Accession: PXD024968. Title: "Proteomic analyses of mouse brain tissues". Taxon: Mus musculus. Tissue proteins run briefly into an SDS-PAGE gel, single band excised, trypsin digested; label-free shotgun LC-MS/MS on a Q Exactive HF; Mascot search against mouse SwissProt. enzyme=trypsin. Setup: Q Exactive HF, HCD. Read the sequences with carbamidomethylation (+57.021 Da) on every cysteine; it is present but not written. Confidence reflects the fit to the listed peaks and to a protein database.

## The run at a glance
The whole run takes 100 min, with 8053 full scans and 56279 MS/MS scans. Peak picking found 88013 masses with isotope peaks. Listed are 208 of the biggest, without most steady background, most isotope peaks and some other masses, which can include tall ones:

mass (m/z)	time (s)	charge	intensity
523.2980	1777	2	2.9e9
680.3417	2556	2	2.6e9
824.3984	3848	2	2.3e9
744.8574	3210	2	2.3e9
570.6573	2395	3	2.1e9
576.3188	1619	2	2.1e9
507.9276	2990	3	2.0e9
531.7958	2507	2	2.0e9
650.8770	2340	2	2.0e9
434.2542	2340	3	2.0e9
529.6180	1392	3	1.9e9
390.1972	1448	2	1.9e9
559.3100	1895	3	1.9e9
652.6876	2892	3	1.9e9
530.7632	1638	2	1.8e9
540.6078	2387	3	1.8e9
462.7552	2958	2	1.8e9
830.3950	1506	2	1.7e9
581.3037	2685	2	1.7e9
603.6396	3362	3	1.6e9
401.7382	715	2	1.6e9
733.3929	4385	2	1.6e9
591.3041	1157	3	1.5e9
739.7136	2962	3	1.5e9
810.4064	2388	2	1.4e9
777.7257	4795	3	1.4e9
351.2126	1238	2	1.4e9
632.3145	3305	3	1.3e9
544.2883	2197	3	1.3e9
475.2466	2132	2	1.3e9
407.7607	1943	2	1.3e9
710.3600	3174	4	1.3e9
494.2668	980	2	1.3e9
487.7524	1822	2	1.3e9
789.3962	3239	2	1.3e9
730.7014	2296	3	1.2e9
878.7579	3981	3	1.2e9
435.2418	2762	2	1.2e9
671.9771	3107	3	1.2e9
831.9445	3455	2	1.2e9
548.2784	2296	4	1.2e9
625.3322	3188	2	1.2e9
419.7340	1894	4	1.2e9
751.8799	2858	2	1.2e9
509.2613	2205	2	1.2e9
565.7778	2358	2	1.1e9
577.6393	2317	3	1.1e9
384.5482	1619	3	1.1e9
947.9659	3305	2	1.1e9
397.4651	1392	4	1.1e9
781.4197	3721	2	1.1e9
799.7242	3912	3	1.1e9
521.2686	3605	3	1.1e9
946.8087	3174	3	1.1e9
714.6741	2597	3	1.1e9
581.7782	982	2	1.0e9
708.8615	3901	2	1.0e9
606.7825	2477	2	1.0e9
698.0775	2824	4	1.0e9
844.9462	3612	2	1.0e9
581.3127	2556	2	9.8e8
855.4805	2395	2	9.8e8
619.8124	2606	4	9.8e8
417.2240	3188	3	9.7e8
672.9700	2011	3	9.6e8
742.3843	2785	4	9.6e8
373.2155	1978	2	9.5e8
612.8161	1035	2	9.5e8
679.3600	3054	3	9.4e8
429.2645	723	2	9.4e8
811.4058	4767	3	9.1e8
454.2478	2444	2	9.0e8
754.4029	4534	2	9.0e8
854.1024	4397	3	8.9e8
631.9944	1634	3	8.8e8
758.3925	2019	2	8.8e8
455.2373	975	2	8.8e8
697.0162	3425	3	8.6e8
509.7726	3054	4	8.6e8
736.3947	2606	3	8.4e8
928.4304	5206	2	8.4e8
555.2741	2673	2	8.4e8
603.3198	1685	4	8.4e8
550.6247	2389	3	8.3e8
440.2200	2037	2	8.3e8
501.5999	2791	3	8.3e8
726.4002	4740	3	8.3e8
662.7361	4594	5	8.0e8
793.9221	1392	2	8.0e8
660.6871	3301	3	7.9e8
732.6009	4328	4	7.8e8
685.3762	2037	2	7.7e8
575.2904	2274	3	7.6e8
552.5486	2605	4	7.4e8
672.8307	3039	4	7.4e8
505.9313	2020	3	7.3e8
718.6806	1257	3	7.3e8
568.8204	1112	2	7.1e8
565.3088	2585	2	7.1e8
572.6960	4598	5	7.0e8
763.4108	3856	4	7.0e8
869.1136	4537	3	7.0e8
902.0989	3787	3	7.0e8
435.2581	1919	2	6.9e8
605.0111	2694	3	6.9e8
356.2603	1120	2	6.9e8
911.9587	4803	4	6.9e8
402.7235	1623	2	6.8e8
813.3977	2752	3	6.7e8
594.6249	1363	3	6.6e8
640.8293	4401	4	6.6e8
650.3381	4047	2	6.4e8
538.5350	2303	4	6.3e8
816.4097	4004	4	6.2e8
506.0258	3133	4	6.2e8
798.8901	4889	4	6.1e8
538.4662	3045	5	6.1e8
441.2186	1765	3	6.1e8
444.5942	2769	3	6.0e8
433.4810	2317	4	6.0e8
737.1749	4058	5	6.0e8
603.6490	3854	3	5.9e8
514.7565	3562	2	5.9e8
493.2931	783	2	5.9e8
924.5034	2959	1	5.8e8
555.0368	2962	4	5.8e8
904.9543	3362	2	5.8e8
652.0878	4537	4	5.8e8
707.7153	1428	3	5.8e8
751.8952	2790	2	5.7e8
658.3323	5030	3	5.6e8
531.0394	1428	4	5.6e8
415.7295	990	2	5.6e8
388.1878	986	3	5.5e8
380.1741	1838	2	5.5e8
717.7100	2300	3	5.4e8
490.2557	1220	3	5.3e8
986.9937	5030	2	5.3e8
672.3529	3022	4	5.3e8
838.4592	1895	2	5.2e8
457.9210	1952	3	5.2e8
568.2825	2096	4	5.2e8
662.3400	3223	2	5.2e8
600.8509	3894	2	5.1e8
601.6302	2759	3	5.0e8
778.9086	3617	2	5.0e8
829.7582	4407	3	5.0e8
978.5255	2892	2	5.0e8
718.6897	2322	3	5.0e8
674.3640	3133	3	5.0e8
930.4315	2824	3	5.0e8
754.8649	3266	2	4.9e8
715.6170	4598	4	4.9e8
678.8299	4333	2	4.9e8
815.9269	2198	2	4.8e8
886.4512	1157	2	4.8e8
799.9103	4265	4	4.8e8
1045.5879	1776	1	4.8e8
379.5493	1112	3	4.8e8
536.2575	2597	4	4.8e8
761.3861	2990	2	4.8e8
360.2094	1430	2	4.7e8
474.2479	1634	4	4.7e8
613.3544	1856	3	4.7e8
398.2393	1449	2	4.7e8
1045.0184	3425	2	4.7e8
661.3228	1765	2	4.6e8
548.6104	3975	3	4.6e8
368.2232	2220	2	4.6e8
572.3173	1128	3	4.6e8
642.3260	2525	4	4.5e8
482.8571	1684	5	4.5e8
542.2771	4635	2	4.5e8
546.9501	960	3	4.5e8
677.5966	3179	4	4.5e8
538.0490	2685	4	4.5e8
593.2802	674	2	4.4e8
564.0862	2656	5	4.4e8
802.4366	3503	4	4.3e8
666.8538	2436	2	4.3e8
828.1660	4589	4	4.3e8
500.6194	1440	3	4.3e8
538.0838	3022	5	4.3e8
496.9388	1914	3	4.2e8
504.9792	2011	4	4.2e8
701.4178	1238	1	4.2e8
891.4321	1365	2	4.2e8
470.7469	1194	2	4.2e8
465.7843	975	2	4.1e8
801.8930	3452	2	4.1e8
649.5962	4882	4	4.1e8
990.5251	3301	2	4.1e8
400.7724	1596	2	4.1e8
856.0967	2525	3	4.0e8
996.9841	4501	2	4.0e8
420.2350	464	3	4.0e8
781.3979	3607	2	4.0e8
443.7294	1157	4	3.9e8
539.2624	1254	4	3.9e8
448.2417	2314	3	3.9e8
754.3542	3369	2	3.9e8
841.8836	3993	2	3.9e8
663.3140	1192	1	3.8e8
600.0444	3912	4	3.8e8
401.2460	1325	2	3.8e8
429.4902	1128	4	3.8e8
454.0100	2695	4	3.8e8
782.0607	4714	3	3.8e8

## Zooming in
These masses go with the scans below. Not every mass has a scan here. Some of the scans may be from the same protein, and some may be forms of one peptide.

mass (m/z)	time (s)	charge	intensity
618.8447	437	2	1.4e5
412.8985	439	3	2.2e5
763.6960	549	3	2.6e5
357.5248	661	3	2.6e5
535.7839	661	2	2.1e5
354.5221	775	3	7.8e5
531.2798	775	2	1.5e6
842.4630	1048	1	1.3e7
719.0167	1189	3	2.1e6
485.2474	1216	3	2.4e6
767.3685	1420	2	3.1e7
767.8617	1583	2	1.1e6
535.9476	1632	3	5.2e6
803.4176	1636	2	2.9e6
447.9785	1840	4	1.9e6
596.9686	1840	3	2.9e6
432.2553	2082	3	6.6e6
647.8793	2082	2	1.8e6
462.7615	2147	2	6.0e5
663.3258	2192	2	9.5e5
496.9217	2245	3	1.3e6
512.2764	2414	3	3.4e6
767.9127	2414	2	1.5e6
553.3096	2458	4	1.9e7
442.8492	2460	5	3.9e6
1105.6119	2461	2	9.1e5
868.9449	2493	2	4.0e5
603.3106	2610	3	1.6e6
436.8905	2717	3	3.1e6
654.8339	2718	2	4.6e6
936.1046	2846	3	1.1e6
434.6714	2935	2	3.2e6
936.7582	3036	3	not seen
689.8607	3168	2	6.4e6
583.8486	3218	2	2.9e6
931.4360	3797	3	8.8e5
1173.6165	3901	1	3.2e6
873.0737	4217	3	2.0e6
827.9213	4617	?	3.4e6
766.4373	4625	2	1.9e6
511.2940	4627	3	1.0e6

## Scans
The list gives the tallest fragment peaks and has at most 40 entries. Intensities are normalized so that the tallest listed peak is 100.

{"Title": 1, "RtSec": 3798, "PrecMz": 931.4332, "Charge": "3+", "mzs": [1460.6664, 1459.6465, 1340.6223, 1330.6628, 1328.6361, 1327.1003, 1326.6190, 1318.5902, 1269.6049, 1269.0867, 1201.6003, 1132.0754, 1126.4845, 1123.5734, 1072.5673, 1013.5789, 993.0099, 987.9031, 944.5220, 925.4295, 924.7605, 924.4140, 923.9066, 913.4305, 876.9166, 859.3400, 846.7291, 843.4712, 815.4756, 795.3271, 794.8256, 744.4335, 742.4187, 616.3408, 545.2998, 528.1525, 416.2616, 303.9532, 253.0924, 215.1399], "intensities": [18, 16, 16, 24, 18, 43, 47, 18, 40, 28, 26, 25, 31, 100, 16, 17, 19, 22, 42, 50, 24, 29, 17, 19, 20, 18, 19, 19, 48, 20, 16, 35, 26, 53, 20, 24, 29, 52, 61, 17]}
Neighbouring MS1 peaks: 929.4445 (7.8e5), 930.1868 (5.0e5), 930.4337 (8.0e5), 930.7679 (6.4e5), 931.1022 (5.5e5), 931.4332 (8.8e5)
Likeliest peptide: HDCDLLREQYEEEMEAKAELQR, 0.90
Identified fragments: y3 +LQR at 416.2616, y4 +E at 545.2998, y5 +A at 616.3408, y6 +K at 744.4335, y7 +A at 815.4756, y8 +E at 944.5220, b2 +HD at 253.0924, b4 +CD at 528.1525, b11 at 1459.6465, b12^2+ +E at 794.8256, precursor-18^3+ at 925.4295, b12^2+ M+1 at 795.3271

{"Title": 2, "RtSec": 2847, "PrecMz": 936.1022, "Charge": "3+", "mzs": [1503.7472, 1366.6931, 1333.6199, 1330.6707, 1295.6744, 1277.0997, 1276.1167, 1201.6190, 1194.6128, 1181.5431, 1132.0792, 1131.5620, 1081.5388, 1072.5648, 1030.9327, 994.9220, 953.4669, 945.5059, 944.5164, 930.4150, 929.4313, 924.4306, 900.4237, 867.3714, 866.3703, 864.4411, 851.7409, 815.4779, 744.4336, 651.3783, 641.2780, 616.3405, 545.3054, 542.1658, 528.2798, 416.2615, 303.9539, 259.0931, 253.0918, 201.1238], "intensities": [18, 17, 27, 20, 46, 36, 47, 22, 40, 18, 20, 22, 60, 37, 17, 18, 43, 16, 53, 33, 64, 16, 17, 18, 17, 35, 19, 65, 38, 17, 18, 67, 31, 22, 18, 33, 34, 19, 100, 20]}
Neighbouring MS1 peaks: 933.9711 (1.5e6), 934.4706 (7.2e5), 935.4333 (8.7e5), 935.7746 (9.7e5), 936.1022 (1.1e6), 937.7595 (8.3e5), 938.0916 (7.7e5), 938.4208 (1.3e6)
Likeliest peptide: unknown

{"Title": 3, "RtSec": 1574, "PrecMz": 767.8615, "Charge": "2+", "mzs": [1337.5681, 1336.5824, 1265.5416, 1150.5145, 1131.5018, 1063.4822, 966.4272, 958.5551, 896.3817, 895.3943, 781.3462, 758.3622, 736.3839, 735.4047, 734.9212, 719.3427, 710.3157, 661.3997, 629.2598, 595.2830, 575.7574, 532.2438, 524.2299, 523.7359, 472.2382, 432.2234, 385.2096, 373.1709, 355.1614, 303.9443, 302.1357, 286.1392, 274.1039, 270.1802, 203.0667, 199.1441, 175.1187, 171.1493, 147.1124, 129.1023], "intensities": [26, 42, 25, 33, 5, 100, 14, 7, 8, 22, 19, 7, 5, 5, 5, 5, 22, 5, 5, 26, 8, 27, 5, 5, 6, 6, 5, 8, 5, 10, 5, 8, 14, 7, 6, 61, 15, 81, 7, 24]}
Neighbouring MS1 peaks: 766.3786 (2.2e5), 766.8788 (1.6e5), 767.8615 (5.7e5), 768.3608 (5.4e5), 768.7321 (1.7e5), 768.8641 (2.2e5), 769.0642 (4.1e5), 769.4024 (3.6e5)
Likeliest peptide: VVAN(+0.98)SPANADYQER, 0.99
Identified fragments: y1 +R at 175.1187, y3 +QE at 432.2234, y4 +Y at 595.2830, y5 +D at 710.3157, y6 +A at 781.3462, y7 +N at 895.3943, y8 +A at 966.4272, y9 +P at 1063.4822, y9^2+ at 532.2438, y10 +S at 1150.5145, y10^2+ at 575.7574, y11 +N(+0.98) at 1265.5416, y12 +A at 1336.5824, b2 +VV at 199.1441, b3 +A at 270.1802, b4 +N(+0.98) at 385.2096, b5 +S at 472.2382, y9-17^2+ at 523.7359, a2 at 171.1493, internal N(+0.98)S at 203.0667, internal AN(+0.98)S at 274.1039, internal VAN(+0.98) at 286.1392, internal VAN(+0.98)S at 373.1709

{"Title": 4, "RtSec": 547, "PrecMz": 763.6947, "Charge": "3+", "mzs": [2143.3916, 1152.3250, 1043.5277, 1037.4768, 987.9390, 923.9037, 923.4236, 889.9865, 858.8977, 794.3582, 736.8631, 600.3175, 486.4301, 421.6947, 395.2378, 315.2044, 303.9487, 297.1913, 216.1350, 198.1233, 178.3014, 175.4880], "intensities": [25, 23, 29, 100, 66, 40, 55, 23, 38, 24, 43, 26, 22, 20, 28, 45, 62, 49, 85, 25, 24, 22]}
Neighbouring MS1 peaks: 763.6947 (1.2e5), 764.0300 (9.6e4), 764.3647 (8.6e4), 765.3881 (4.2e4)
Likeliest peptide: SKVEEEDTGDRPGASGAGNREK, 0.90
Identified fragments: y11 at 1043.5277, y12^2+ +R at 600.3175, y15^2+ +TGD at 736.8631, y17^2+ +ED at 858.8977, y18^2+ +E at 923.4236, y19^2+ +E at 987.9390, y20^2+ +V at 1037.4768, b2 +SK at 216.1350, b3 +V at 315.2044, b2-18 at 198.1233, b3-18 at 297.1913

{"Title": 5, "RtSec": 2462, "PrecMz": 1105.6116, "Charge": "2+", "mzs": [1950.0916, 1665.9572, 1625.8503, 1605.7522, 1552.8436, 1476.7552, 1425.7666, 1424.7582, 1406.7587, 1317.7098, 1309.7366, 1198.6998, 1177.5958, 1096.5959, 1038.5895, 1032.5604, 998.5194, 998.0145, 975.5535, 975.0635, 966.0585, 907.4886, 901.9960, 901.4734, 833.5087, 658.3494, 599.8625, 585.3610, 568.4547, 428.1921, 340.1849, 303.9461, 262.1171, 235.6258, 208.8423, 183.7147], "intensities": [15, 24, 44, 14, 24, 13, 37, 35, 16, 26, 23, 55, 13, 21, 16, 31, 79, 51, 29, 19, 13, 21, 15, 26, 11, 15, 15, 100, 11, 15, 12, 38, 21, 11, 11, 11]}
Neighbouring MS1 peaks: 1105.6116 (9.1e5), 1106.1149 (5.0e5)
Likeliest peptide: FNPSVLKDSALSTHKPIEVK, 0.90
Identified fragments: y5 at 585.3610, y9 at 1038.5895, y12 +SAL at 1309.7366, y13 +D at 1424.7582, y14 +K at 1552.8436, y15 +L at 1665.9572, y18^2+ +PSV at 975.0635, b2 +FN at 262.1171, b6 at 658.3494, b8 +KD at 901.4734, b15 at 1625.8503, b19^2+ at 1032.5604, y13-18 at 1406.7587, y18-18^2+ at 966.0585, b4-18 at 428.1921, precursor-18^2+ at 1096.5959, internal PIE at 340.1849, y13 M+1 at 1425.7666

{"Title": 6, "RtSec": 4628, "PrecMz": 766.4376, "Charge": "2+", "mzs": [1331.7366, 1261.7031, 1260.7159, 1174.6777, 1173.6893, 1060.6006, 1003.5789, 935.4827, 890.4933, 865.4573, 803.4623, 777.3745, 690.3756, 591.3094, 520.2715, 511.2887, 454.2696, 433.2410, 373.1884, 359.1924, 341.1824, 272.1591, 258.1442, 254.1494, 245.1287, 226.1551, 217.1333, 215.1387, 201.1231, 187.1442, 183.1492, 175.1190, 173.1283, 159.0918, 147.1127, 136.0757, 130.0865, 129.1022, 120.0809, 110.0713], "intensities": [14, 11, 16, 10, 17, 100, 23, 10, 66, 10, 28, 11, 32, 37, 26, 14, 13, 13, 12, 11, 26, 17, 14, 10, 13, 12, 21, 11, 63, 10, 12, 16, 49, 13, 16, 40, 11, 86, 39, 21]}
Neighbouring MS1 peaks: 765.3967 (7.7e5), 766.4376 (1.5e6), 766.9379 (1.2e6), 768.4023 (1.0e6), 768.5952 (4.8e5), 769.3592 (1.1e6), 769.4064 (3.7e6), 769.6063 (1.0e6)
Likeliest peptide: SLASLGLSLVASGGTAK, 0.99
Identified fragments: y1 +K at 147.1127, y5 at 433.2410, y6 +S at 520.2715, y7 +A at 591.3094, y8 +V at 690.3756, y9 +L at 803.4623, y10 +S at 890.4933, y11 +L at 1003.5789, y12 +G at 1060.6006, y13 +L at 1173.6893, y14 +S at 1260.7159, b2 +SL at 201.1231, b3 +A at 272.1591, b4 +S at 359.1924, y1-18 at 129.1022, y1-17 at 130.0865, b3-18 at 254.1494, b4-18 at 341.1824, b5-18 at 454.2696, b6-18 at 511.2887, a2 at 173.1283, internal SLG at 258.1442

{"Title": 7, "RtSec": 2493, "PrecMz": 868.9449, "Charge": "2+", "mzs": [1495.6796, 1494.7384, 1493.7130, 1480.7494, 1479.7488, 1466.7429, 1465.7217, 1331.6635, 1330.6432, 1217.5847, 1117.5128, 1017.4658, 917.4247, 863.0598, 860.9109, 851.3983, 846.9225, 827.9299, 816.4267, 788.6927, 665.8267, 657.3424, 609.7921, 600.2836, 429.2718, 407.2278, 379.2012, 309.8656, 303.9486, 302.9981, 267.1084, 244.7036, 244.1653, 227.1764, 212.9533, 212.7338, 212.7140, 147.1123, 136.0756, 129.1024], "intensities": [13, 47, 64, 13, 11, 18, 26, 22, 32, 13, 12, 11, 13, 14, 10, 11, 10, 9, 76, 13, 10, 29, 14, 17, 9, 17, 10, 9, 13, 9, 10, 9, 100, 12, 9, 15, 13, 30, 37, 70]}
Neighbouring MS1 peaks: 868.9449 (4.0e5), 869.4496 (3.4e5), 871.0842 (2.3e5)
Likeliest peptide: TRPPEGYDTVTLYPK, 0.90
Identified fragments: y1 +K at 147.1123, y2 +P at 244.1653, y3 +Y at 407.2278, y13 at 1479.7488, b9 at 1017.4658, b11 +VT at 1217.5847, b12 +L at 1330.6432, b12^2+ at 665.8267, b13 +Y at 1493.7130, y1-18 at 129.1024, b11-18^2+ at 600.2836, a13 at 1465.7217, Imm-Y at 136.0756, y13 M+1 at 1480.7494

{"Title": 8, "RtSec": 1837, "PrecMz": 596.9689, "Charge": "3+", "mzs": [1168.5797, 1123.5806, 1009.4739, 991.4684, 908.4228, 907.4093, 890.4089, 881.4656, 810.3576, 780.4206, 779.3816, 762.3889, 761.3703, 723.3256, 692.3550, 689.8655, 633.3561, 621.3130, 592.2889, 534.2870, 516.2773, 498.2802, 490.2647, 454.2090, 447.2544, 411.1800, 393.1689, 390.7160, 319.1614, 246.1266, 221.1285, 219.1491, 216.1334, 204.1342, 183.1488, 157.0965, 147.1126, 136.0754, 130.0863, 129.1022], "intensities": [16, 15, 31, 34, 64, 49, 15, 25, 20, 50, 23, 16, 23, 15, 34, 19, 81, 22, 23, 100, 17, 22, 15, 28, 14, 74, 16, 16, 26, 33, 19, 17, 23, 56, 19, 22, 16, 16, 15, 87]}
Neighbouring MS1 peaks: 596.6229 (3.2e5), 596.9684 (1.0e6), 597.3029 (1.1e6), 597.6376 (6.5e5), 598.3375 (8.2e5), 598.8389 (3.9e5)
Likeliest peptide: CLHPLASETFVSKDGK, 0.99
Identified fragments: y1 +K at 147.1126, y2 +G at 204.1342, y3 +D at 319.1614, y4 +K at 447.2544, y5 +S at 534.2870, y6 +V at 633.3561, y7 +F at 780.4206, y7^2+ at 390.7160, y8 +T at 881.4656, y11 +ASE at 1168.5797, y13^2+ +PL at 689.8655, b3 +CLH at 411.1800, b5 +PL at 621.3130, b6 +A at 692.3550, b7 +S at 779.3816, b8 +E at 908.4228, b9 +T at 1009.4739, y1-18 at 129.1022, y1-17 at 130.0863, y5-18 at 516.2773, b3-18 at 393.1689, b7-18 at 761.3703, b8-18 at 890.4089, b9-18 at 991.4684, a2 at 246.1266, internal SK at 216.1334
Looks chimeric with: VGEPSMSAMQR, charge 2, m/z 596.78; its peaks: b2 at 157.0965, y5 at 592.2889, y6 at 723.3256, y7 at 810.3576, y8 at 907.4093

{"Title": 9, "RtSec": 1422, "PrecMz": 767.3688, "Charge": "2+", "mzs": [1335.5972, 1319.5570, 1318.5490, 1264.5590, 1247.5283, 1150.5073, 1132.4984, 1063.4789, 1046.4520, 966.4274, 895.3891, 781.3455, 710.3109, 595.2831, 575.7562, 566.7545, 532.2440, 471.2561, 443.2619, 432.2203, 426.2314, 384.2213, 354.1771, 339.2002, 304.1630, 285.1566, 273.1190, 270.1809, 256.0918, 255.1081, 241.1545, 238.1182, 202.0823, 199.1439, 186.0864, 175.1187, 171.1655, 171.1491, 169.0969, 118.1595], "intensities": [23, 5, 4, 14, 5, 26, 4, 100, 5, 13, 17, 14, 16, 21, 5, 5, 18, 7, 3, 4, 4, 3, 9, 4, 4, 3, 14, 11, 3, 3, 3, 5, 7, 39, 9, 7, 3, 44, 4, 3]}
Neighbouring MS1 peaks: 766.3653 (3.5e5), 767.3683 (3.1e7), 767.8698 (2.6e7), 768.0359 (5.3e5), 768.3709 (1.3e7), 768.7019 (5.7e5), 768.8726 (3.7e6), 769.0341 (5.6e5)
Against scan 3, this peptide measures about 0.99 Da lighter. The peaks in common include scan 3's y5, y6, y7, y8, y9, y9^2+, y10 and y10^2+. Moved by the same mass: that scan's b4 to 384.2213, b5 to 471.2561, y11 to 1264.5590, y12 to 1335.5972.
Likeliest peptide: VVANSPANADYQER, 0.99
Identified fragments: y1 +R at 175.1187, y2 +E at 304.1630, y3 +Q at 432.2203, y4 +Y at 595.2831, y5 +D at 710.3109, y6 +A at 781.3455, y7 +N at 895.3891, y8 +A at 966.4274, y9 +P at 1063.4789, y9^2+ at 532.2440, y10 +S at 1150.5073, y10^2+ at 575.7562, y11 +N at 1264.5590, y12 +A at 1335.5972, b2 +VV at 199.1439, b3 +A at 270.1809, b4 +N at 384.2213, b5 +S at 471.2561, y9-17 at 1046.4520, y10-18 at 1132.4984, y10-18^2+ at 566.7545, y11-17 at 1247.5283, a2 at 171.1491, a5 at 443.2619, internal PA at 169.0969, internal AN at 186.0864, internal NS at 202.0823, internal ANS-18 at 255.1081, internal ANS at 273.1190, internal VAN at 285.1566, internal PANA at 354.1771

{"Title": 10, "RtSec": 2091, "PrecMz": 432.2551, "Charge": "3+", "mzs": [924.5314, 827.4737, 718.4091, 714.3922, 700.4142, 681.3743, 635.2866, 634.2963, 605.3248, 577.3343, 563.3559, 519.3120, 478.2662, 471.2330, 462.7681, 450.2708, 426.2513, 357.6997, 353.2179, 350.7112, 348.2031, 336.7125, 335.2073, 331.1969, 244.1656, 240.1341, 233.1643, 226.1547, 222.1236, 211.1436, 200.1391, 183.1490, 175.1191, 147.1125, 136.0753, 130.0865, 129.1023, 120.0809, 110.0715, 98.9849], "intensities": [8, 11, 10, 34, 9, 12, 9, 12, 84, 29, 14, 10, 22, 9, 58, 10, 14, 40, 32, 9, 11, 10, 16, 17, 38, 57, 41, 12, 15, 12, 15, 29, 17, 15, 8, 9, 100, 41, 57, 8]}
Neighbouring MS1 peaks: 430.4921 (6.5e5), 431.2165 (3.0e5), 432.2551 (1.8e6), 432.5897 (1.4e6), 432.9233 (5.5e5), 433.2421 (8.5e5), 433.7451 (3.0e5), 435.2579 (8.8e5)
Likeliest peptide: EKIPLHVFSPK, 0.99
Identified fragments: y1 +K at 147.1125, y2 +P at 244.1656, y3 +S at 331.1969, y4 +F at 478.2662, y5 +V at 577.3343, y6 +H at 714.3922, y6^2+ at 357.6997, y7 +L at 827.4737, y8 +P at 924.5314, y8^2+ at 462.7681, y9^2+ +I at 519.3120, y1-18 at 129.1023, y1-17 at 130.0865, y2-18 at 226.1547, b2-18 at 240.1341, b3-18 at 353.2179, b4-18 at 450.2708, b5-18 at 563.3559, b6-18 at 700.4142, b6-18^2+ at 350.7112, precursor-18^3+ at 426.2513, internal IP-28 at 183.1490, internal IP at 211.1436, internal PLH at 348.2031, internal HVFS at 471.2330, internal PLHVFS at 681.3743, Imm-H at 110.0715, Imm-F at 120.0809

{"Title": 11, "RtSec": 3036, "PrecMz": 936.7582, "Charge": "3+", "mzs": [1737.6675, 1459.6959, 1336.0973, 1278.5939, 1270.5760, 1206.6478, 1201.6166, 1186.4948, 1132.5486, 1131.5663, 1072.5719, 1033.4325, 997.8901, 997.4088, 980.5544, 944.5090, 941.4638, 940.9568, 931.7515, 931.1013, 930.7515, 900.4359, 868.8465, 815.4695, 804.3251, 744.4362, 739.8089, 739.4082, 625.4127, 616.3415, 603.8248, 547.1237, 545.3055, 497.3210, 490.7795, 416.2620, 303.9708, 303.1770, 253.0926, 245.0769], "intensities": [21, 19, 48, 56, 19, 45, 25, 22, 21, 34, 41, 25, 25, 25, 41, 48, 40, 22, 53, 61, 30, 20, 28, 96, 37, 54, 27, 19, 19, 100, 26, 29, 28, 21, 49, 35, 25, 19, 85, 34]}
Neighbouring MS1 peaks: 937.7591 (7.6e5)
Compared with scan 1, the neutral mass is about 15.97 Da heavier. Recurring here: scan 1's b2, y3, y4, y5, y6, y7 and y8.
Likeliest peptide: HDCDLLREQYEEEM(+15.99)EAKAELQR, 0.90
Identified fragments: y2 +QR at 303.1770, y3 +L at 416.2620, y4 +E at 545.3055, y5 +A at 616.3415, y6 +K at 744.4362, y7 +A at 815.4695, y8 +E at 944.5090, y20^2+ at 1278.5939, y21^2+ +D at 1336.0973, b2 +HD at 253.0926, b15^2+ at 997.4088, y18-17^2+ at 1132.5486, precursor-18^3+ at 930.7515

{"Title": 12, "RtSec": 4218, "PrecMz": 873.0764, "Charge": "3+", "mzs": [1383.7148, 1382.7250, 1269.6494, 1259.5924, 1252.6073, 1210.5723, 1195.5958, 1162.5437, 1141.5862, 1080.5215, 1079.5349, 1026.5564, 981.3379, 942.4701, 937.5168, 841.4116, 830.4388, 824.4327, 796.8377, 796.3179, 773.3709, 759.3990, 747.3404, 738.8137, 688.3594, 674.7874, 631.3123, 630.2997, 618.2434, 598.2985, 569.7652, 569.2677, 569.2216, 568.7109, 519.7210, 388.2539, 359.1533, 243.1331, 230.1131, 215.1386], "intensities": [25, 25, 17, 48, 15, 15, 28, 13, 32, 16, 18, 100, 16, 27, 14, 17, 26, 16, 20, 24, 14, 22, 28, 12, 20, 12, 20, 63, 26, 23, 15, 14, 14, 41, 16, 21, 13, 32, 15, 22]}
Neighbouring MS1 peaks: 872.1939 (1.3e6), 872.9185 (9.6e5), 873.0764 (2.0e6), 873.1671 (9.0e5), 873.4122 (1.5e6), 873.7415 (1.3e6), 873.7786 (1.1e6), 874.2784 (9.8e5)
Likeliest peptide: RADSS(+79.97)DWTHVLQDPVAAGAGDAGLK, 0.50; alternatively RADS(+79.97)SDWTHVLQDPVAAGAGDAGLK, 0.35
Identified fragments for the leading candidate: y4 at 388.2539, y8 at 688.3594, y9 +A at 759.3990, y10 +A at 830.4388, y12 +PV at 1026.5564, y13 +D at 1141.5862, y14 +Q at 1269.6494, y15 +L at 1382.7250, b9^2+ at 568.7109, b10^2+ +V at 618.2434, b11^2+ +L at 674.7874, b12^2+ +Q at 738.8137, b13^2+ +D at 796.3179, y14-17 at 1252.6073, b8-18 at 981.3379, b9-98^2+ at 519.7210, b13-98^2+ at 747.3404

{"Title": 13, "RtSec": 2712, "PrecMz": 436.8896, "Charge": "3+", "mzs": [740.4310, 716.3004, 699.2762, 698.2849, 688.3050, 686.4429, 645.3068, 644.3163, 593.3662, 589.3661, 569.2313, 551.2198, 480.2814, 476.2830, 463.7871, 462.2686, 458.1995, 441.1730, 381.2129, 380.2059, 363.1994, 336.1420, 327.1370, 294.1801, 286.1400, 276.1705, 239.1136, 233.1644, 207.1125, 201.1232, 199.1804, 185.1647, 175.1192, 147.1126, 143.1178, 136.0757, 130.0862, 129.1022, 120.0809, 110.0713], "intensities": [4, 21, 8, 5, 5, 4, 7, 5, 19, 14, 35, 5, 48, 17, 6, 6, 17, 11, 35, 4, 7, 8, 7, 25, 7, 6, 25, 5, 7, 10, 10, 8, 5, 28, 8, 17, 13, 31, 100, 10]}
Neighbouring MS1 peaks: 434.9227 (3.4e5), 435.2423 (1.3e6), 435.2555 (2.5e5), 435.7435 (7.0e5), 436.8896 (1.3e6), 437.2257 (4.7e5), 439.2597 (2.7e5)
Likeliest peptide: THSDQFLVSFK, 0.99
Identified fragments: y1 +K at 147.1126, y2 +F at 294.1801, y3 +S at 381.2129, y4 +V at 480.2814, y5 +L at 593.3662, y6 +F at 740.4310, b2 +TH at 239.1136, b4 +SD at 441.1730, b5 +Q at 569.2313, b6 +F at 716.3004, y1-18 at 129.1022, y1-17 at 130.0862, y2-18 at 276.1705, y3-18 at 363.1994, y4-18 at 462.2686, b5-18 at 551.2198, b6-18 at 698.2849, b6-17 at 699.2762, a6 at 688.3050, Imm-H at 110.0713, Imm-F at 120.0809

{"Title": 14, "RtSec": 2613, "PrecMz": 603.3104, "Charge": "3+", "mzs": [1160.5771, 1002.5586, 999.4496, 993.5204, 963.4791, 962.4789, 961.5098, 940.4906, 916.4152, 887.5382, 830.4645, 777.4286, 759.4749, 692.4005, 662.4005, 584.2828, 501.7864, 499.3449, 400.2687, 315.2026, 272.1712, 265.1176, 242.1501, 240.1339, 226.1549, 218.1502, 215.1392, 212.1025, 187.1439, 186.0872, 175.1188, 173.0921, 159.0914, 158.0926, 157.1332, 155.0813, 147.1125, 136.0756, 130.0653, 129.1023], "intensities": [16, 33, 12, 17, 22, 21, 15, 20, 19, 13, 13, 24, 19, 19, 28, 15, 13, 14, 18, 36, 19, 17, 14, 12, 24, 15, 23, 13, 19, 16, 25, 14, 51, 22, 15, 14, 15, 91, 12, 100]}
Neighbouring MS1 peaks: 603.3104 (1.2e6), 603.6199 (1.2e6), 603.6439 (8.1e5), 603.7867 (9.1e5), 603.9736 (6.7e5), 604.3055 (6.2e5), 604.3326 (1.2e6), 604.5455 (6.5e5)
Likeliest peptide: TRPPEGYDTVTLYPKA, 0.90
Identified fragments: y2 +KA at 218.1502, y3 +P at 315.2026, y6 +TLY at 692.4005, b8 at 916.4152, b9-18 at 999.4496, Imm-Y at 136.0756

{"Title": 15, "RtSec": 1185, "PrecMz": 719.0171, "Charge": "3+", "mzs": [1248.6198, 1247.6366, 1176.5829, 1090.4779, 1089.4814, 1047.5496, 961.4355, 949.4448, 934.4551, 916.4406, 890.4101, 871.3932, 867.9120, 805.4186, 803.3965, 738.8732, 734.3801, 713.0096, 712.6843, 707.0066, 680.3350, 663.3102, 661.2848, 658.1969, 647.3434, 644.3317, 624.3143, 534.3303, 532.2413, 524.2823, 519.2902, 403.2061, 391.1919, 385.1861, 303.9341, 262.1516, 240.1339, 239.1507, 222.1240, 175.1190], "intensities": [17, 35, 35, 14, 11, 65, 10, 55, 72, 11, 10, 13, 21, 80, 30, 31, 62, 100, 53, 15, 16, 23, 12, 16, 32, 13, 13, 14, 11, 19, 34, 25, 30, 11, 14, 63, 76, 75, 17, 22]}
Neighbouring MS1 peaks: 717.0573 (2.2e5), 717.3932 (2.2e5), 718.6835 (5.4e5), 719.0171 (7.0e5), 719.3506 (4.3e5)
Likeliest peptide: QKYEETQAELEASQKESR as its M+1 isotope, 0.90
Identified fragments: y1 +R at 175.1190, y2 +S at 262.1516, y3 +E at 391.1919, y4 +K at 519.2902, y5 +Q at 647.3434, y6 +S at 734.3801, y7 +A at 805.4186, y7^2+ at 403.2061, y8 +E at 934.4551, y9 +L at 1047.5496, y9^2+ at 524.2823, y10 +E at 1176.5829, y11 +A at 1247.6366, y11^2+ at 624.3143, y13^2+ +TQ at 738.8732, y14^2+ +E at 803.3965, y15^2+ +E at 867.9120, y16^2+ +Y at 949.4448, y8-18 at 916.4406, b2-18 at 239.1507, b2-17 at 240.1339, b4-17 at 532.2413, b5-17 at 661.2848, b8-17 at 961.4355, b9-18 at 1089.4814, b9-17 at 1090.4779, precursor-18^3+ at 712.6843, precursor-17^3+ at 713.0096

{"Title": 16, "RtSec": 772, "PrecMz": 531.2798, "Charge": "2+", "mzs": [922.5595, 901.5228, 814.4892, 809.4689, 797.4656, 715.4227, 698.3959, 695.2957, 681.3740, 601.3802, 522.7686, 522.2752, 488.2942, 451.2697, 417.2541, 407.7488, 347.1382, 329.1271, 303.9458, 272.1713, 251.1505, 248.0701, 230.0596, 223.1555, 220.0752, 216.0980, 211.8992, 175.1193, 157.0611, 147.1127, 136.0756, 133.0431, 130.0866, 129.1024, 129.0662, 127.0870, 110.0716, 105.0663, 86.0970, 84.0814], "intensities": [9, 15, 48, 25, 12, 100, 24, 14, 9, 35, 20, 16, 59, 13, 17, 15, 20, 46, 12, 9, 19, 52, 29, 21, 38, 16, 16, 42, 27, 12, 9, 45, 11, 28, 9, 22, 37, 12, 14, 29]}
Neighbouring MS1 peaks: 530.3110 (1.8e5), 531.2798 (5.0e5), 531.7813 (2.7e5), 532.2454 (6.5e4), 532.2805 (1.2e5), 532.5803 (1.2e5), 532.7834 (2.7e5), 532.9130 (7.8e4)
Likeliest peptide: CSVNLANKR, 0.99
Identified fragments: y1 +R at 175.1193, y3 +NK at 417.2541, y4 +A at 488.2942, y5 +L at 601.3802, y6 +N at 715.4227, y7 +V at 814.4892, y7^2+ at 407.7488, y8 +S at 901.5228, y8^2+ at 451.2697, b2 +CS at 248.0701, b3 +V at 347.1382, y6-17 at 698.3959, y7-17 at 797.4656, b2-18 at 230.0596, b3-18 at 329.1271, a1 at 133.0431, a2 at 220.0752, precursor-18^2+ at 522.2752, precursor-17^2+ at 522.7686, Imm-K-17 at 84.0814, Imm-L/I at 86.0970

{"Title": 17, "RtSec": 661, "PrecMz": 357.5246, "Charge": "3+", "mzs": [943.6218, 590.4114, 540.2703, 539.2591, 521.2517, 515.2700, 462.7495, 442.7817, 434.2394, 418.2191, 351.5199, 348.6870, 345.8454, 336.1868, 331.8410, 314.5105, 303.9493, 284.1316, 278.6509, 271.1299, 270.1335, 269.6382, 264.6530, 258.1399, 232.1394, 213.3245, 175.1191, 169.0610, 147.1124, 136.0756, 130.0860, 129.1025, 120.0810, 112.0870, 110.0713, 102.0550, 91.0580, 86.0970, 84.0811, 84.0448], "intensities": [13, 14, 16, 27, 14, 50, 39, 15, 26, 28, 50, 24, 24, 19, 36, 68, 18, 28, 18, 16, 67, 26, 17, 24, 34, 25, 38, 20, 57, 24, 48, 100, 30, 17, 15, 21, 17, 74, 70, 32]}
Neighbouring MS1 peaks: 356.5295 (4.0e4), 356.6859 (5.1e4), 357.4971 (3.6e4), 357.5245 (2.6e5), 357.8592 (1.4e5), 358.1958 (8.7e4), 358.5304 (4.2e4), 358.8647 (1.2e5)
Likeliest peptide: EGGRRPWGR, 0.99
Identified fragments: y1 +R at 175.1191, y2 +G at 232.1394, y3 +W at 418.2191, y4 +P at 515.2700, y4^2+ at 258.1399, y5^2+ +R at 336.1868, y8^3+ +GGR at 314.5105, b5^2+ at 278.6509, y7-17^2+ at 434.2394, y8-17^2+ at 462.7495, b2-18 at 169.0610, b5-17 at 539.2591, b5-17^2+ at 270.1335, a1 at 102.0550, precursor-18^3+ at 351.5199, Imm-E-18 at 84.0448, Imm-R-17 at 112.0870

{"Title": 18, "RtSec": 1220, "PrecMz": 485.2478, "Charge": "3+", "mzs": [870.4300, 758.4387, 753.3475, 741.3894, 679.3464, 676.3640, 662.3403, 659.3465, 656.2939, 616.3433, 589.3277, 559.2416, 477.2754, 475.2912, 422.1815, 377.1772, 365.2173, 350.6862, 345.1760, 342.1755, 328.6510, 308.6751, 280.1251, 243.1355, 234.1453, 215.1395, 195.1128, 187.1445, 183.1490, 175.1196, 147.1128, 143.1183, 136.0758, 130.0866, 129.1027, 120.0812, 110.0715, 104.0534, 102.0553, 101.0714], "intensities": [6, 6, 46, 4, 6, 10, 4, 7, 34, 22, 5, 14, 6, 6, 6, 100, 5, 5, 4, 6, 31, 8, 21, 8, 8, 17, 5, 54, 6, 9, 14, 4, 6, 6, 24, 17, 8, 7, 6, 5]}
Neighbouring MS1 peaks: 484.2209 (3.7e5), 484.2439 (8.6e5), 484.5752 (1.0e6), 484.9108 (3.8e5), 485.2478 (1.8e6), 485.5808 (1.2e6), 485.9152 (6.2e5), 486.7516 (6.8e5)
Likeliest peptide: KESSYVGSVGTSPR, 0.60; alternatively WTVDYLSQVGGTK, 0.15
Identified fragments for the leading candidate: y1 +R at 175.1196, y6 at 616.3433, y6^2+ at 308.6751, b3 +KES at 345.1760, y3-17 at 342.1755, Imm-E at 102.0553, Imm-Y at 136.0758

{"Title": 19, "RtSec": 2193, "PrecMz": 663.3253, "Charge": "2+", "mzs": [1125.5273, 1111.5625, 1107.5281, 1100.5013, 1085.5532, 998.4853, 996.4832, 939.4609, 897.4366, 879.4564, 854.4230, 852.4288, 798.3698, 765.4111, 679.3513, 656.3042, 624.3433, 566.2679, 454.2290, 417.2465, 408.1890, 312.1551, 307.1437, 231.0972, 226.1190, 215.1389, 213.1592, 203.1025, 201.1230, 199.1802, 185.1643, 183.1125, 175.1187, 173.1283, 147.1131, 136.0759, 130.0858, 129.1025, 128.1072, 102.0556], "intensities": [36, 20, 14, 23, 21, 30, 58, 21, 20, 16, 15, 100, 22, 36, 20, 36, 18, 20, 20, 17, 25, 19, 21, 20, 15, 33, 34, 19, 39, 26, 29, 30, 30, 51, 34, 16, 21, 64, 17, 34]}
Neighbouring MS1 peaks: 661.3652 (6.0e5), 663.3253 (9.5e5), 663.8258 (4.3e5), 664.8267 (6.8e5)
Likeliest peptide: VTEGSPVTFTCK, 0.99
Identified fragments: y1 +K at 147.1131, y2 +C at 307.1437, y3 +T at 408.1890, y5 +TF at 656.3042, y7 +PV at 852.4288, y8 +S at 939.4609, y9 +G at 996.4832, y10 +E at 1125.5273, b2 +VT at 201.1230, y1-18 at 129.1025, y1-17 at 130.0858, b2-18 at 183.1125, b3-18 at 312.1551, a2 at 173.1283, internal TE-28 at 203.1025, internal TE at 231.0972, Imm-E at 102.0556

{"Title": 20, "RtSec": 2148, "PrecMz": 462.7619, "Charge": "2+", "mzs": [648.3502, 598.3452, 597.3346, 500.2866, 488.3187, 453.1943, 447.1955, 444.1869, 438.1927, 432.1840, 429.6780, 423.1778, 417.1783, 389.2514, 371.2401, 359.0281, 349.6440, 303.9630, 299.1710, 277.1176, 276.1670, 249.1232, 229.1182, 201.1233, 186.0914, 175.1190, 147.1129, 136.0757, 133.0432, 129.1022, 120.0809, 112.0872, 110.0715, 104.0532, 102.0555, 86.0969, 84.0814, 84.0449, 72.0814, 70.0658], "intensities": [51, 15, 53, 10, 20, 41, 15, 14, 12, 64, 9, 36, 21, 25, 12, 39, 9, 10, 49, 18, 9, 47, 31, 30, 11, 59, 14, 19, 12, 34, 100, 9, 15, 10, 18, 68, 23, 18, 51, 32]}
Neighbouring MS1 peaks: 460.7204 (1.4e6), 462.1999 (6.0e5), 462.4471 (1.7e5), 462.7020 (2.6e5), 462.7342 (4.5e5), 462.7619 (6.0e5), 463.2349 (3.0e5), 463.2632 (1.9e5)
Likeliest peptide: EVVPEVPR, 0.99
Identified fragments: y1 +R at 175.1190, y3 +VP at 371.2401, y4 +E at 500.2866, y5 +P at 597.3346, y5^2+ at 299.1710, b2 +EV at 229.1182, a1 at 102.0555, a2 at 201.1233, Imm-P at 70.0658, Imm-V at 72.0814, Imm-E-18 at 84.0449, Imm-R-17 at 112.0872

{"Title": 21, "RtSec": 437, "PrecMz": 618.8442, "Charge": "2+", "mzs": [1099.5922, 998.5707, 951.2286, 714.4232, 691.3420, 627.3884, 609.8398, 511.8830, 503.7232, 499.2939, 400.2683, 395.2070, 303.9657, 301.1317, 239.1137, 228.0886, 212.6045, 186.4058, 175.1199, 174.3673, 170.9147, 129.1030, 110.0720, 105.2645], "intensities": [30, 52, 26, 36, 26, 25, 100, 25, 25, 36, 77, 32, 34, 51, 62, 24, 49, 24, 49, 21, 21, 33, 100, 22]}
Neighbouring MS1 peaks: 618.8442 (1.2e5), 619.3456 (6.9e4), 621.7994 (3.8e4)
Likeliest peptide: HTGVQSKPINR, 0.99
Identified fragments: y1 +R at 175.1199, y4 +PIN at 499.2939, y5 +K at 627.3884, y6 +S at 714.4232, y9 +GVQ at 998.5707, b2 +HT at 239.1137, b4 +GV at 395.2070, precursor-18^2+ at 609.8398, Imm-H at 110.0720

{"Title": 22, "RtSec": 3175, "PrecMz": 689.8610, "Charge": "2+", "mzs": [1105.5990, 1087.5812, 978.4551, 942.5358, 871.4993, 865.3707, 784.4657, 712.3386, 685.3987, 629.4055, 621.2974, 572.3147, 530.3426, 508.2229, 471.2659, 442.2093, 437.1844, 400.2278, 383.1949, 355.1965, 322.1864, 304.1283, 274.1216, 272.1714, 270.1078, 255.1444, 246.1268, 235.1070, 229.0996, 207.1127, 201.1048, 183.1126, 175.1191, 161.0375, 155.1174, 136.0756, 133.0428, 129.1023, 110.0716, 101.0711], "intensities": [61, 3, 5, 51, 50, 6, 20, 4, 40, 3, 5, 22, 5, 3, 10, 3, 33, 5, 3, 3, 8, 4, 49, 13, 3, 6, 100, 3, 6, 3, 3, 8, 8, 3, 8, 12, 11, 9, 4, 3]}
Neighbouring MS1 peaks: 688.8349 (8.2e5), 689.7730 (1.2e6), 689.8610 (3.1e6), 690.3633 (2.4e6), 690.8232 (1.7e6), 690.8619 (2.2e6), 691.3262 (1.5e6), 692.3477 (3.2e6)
Likeliest peptide: CLYASVLTAQPR, 0.99
Identified fragments: y1 +R at 175.1191, y2 +P at 272.1714, y3 +Q at 400.2278, y4 +A at 471.2659, y5 +T at 572.3147, y6 +L at 685.3987, y7 +V at 784.4657, y8 +S at 871.4993, y9 +A at 942.5358, y10 +Y at 1105.5990, b2 +CL at 274.1216, b3 +Y at 437.1844, b4 +A at 508.2229, y2-17 at 255.1444, y10-18 at 1087.5812, a1 at 133.0428, a2 at 246.1268, internal YA-28 at 207.1127, internal YA at 235.1070, Imm-Q at 101.0711, Imm-Y at 136.0756

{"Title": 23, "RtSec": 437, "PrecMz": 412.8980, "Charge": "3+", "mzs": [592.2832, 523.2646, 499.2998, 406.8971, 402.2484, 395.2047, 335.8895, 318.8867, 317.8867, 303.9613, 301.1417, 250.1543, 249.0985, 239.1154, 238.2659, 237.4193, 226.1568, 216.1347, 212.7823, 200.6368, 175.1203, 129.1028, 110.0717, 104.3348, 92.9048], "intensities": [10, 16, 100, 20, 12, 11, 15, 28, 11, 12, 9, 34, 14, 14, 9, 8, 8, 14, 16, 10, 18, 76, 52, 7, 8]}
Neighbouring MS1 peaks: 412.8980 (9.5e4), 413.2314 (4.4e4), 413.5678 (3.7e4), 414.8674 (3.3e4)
The same neutral mass as scan 21, at another charge and at about the same time. Shared peaks include that scan's b2, b4, y1 and y4.
Likeliest peptide: HTGVQSKPINR, 0.99
Identified fragments: y1 +R at 175.1203, y3 +IN at 402.2484, y4 +P at 499.2998, y4^2+ at 250.1543, b2 +HT at 239.1154, b4 +GV at 395.2047, b5 +Q at 523.2646, b6-18 at 592.2832, precursor-18^3+ at 406.8971, internal SK at 216.1347, internal KP at 226.1568, Imm-H at 110.0717

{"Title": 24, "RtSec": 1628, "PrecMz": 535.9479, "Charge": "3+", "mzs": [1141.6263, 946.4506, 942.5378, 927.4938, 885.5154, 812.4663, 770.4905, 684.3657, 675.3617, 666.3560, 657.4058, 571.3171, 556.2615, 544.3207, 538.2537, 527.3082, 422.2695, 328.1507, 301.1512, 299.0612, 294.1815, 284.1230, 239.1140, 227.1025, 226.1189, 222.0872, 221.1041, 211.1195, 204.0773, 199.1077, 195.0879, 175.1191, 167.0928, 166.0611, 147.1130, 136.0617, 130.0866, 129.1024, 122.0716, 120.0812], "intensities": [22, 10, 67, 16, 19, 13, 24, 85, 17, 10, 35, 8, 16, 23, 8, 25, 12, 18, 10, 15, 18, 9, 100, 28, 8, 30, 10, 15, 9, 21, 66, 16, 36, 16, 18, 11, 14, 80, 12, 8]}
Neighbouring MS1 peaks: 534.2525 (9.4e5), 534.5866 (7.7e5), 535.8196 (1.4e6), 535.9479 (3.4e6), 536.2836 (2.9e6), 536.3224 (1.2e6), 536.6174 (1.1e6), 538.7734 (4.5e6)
Likeliest peptide: THPETLDKFDKFK, 0.99
Identified fragments: y1 +K at 147.1130, y2 +F at 294.1815, y5 +FDK at 684.3657, y6 +K at 812.4663, y7 +D at 927.4938, y9 +TL at 1141.6263, y9^2+ at 571.3171, b2 +TH at 239.1140, y1-18 at 129.1024, y1-17 at 130.0866, y5-18 at 666.3560, y11-18^2+ at 675.3617, b2-18 at 221.1041, a2 at 211.1195, internal PET at 328.1507, internal PETLD at 556.2615, Imm-F at 120.0812
Looks chimeric with: KGDIIQLQR, charge 2, m/z 535.82; its peaks: y1 at 175.1191, b3 at 301.1512, y4 at 544.3207, y5 at 657.4058, y6 at 770.4905, y7 at 885.5154, y8 at 942.5378

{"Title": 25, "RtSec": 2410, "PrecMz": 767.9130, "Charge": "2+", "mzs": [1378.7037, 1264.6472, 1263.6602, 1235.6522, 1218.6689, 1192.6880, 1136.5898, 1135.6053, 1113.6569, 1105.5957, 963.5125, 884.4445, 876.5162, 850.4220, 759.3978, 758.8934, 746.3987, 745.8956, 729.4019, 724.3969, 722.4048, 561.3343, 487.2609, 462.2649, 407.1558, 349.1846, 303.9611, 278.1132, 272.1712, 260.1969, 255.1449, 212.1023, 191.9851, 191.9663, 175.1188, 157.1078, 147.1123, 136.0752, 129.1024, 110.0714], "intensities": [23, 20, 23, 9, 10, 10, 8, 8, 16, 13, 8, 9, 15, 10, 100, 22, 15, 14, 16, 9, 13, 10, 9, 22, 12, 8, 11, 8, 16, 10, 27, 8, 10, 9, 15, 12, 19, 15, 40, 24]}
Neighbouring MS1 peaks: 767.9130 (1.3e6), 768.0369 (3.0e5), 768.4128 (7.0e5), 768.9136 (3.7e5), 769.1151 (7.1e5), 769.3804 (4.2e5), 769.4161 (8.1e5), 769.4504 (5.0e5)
Relative to scan 22, this peptide measures about 156.10 Da heavier. Recurring here: scan 22's y1, y2 and y10.
Likeliest peptide: RCLYASVLTAQPR, 0.99
Identified fragments: y1 +R at 175.1188, y2 +P at 272.1712, y10 at 1105.5957, y11 +L at 1218.6689, y12 +C at 1378.7037, b7 at 850.4220, b8 +L at 963.5125, b10 +TA at 1135.6053, b11 +Q at 1263.6602, y1-18 at 157.1078, y2-17 at 255.1449, a11 at 1235.6522, precursor-18^2+ at 758.8934, precursor-17^2+ at 759.3978, Imm-Y at 136.0752

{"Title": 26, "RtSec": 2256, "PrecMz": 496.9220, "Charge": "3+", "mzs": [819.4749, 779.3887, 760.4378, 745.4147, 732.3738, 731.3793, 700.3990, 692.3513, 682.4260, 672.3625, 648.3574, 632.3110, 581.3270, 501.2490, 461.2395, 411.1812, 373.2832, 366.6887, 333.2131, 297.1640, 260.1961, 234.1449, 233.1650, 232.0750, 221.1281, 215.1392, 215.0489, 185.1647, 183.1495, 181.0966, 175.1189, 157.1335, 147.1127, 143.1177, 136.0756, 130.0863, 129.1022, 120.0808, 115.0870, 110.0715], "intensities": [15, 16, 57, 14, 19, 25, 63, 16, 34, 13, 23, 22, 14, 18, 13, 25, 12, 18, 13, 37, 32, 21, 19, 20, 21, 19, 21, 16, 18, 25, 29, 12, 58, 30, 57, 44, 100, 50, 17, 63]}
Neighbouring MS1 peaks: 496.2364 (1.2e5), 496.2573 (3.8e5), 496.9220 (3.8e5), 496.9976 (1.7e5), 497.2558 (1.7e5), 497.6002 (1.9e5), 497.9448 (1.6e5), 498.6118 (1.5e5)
Compared with scan 8, this peptide measures about 300.14 Da lighter. Shared peaks include scan 8's b3, b6, b7 and y1. Moved by the same mass: that scan's y5 to 234.1449 (y2 here), y6 to 333.2131 (y3 here), y8 to 581.3270 (y5 here).
Likeliest peptide: CLHPLASETFVSK, 0.99
Identified fragments: y1 +K at 147.1127, y2 +S at 234.1449, y3 +V at 333.2131, y5 +TF at 581.3270, b3 +CLH at 411.1812, b6 +PLA at 692.3513, b7 +S at 779.3887, y1-18 at 129.1022, y1-17 at 130.0863, Imm-H at 110.0715, Imm-F at 120.0808

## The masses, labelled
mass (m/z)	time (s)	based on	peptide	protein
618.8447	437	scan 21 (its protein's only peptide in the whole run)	HTGVQSKPINR	Abcc9 (rests on one peptide)
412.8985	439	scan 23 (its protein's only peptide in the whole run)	HTGVQSKPINR	Abcc9 (rests on one peptide)
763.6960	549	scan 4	SKVEEEDTGDRPGASGAGNREK	a variant or close relative of Ehbp1l1
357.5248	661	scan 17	EGGRRPWGR	Jsrp1
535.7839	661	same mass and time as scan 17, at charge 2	EGGRRPWGR	Jsrp1
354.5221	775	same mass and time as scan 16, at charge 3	CSVNLANKR	Fhl1
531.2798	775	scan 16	CSVNLANKR	Fhl1
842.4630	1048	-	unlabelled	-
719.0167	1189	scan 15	QKYEETQAELEASQKESR as its M+1 isotope	Myh4
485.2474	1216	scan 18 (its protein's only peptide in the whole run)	KESSYVGSVGTSPR (uncertain)	Frmpd3, if the peptide is right (rests on one peptide)
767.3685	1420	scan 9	VVANSPANADYQER	Ldb3 (or a close relative)
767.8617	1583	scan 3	VVAN(+0.98)SPANADYQER	Ldb3 (or a close relative)
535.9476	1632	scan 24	THPETLDKFDKFK	Mb
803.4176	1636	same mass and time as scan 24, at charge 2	THPETLDKFDKFK	Mb
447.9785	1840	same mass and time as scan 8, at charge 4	CLHPLASETFVSKDGK	Fhl1
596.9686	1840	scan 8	CLHPLASETFVSKDGK	Fhl1
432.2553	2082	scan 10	EKIPLHVFSPK	Pdlim5
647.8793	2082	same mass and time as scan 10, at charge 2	EKIPLHVFSPK	Pdlim5
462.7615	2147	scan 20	EVVPEVPR	Ehbp1l1
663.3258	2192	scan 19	VTEGSPVTFTCK	Mypn
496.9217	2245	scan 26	CLHPLASETFVSK	Fhl1
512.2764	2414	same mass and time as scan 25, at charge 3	RCLYASVLTAQPR	Eef2
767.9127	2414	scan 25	RCLYASVLTAQPR	Eef2
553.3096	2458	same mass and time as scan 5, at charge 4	FNPSVLKDSALSTHKPIEVK	Ldb3 (or a close relative)
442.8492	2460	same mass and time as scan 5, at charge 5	FNPSVLKDSALSTHKPIEVK	Ldb3 (or a close relative)
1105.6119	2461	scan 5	FNPSVLKDSALSTHKPIEVK	Ldb3 (or a close relative)
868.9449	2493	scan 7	TRPPEGYDTVTLYPK	Pdlim3
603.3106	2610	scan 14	TRPPEGYDTVTLYPKA	Pdlim3
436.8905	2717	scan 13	THSDQFLVSFK	Atp5f1c
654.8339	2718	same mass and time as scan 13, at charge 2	THSDQFLVSFK	Atp5f1c
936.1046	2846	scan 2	unlabelled	-
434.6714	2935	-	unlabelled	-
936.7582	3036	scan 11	HDCDLLREQYEEEM(+15.99)EAKAELQR	Myh6
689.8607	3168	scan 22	CLYASVLTAQPR	Eef2
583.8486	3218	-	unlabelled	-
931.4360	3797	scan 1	HDCDLLREQYEEEMEAKAELQR	Myh6
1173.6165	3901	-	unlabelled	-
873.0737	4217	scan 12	RADSS(+79.97)DWTHVLQDPVAAGAGDAGLK (site uncertain)	Jsrp1
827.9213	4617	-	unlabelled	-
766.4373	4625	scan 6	SLASLGLSLVASGGTAK	Atic
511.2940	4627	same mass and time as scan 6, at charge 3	SLASLGLSLVASGGTAK	Atic

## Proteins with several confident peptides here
- Scans 3, 5 and 9: 2 peptides of Isoform 2 of LIM domain-binding protein 3 (Ldb3, Q9JKS4-2). These scans cover residues 108-141 of its 684 residues. Each could also come from a close relative.
- Scans 4 and 20: 2 peptides of EH domain-binding protein 1-like protein 1 (Ehbp1l1, Q99MS7) or of its close relatives.
- Scans 7 and 14: 2 peptides of PDZ and LIM domain protein 3 (Pdlim3, A0A1B0GSX6). These scans cover residues 349-364 of its 364 residues.
- Scans 8, 16 and 26: 3 peptides of Four and a half LIM domains protein 1 (Fhl1, P97447). These scans cover residues 71-86 and 255-263 of its 280 residues.
- Scans 12 and 17: 2 peptides of Junctional sarcoplasmic reticulum protein 1 (Jsrp1, Q3MI48). These scans cover residues 44-68 and 289-297 of its 332 residues.
- Scans 22 and 25: 2 peptides of Elongation factor 2 (Eef2, P58252). These scans cover residues 727-739 of its 858 residues.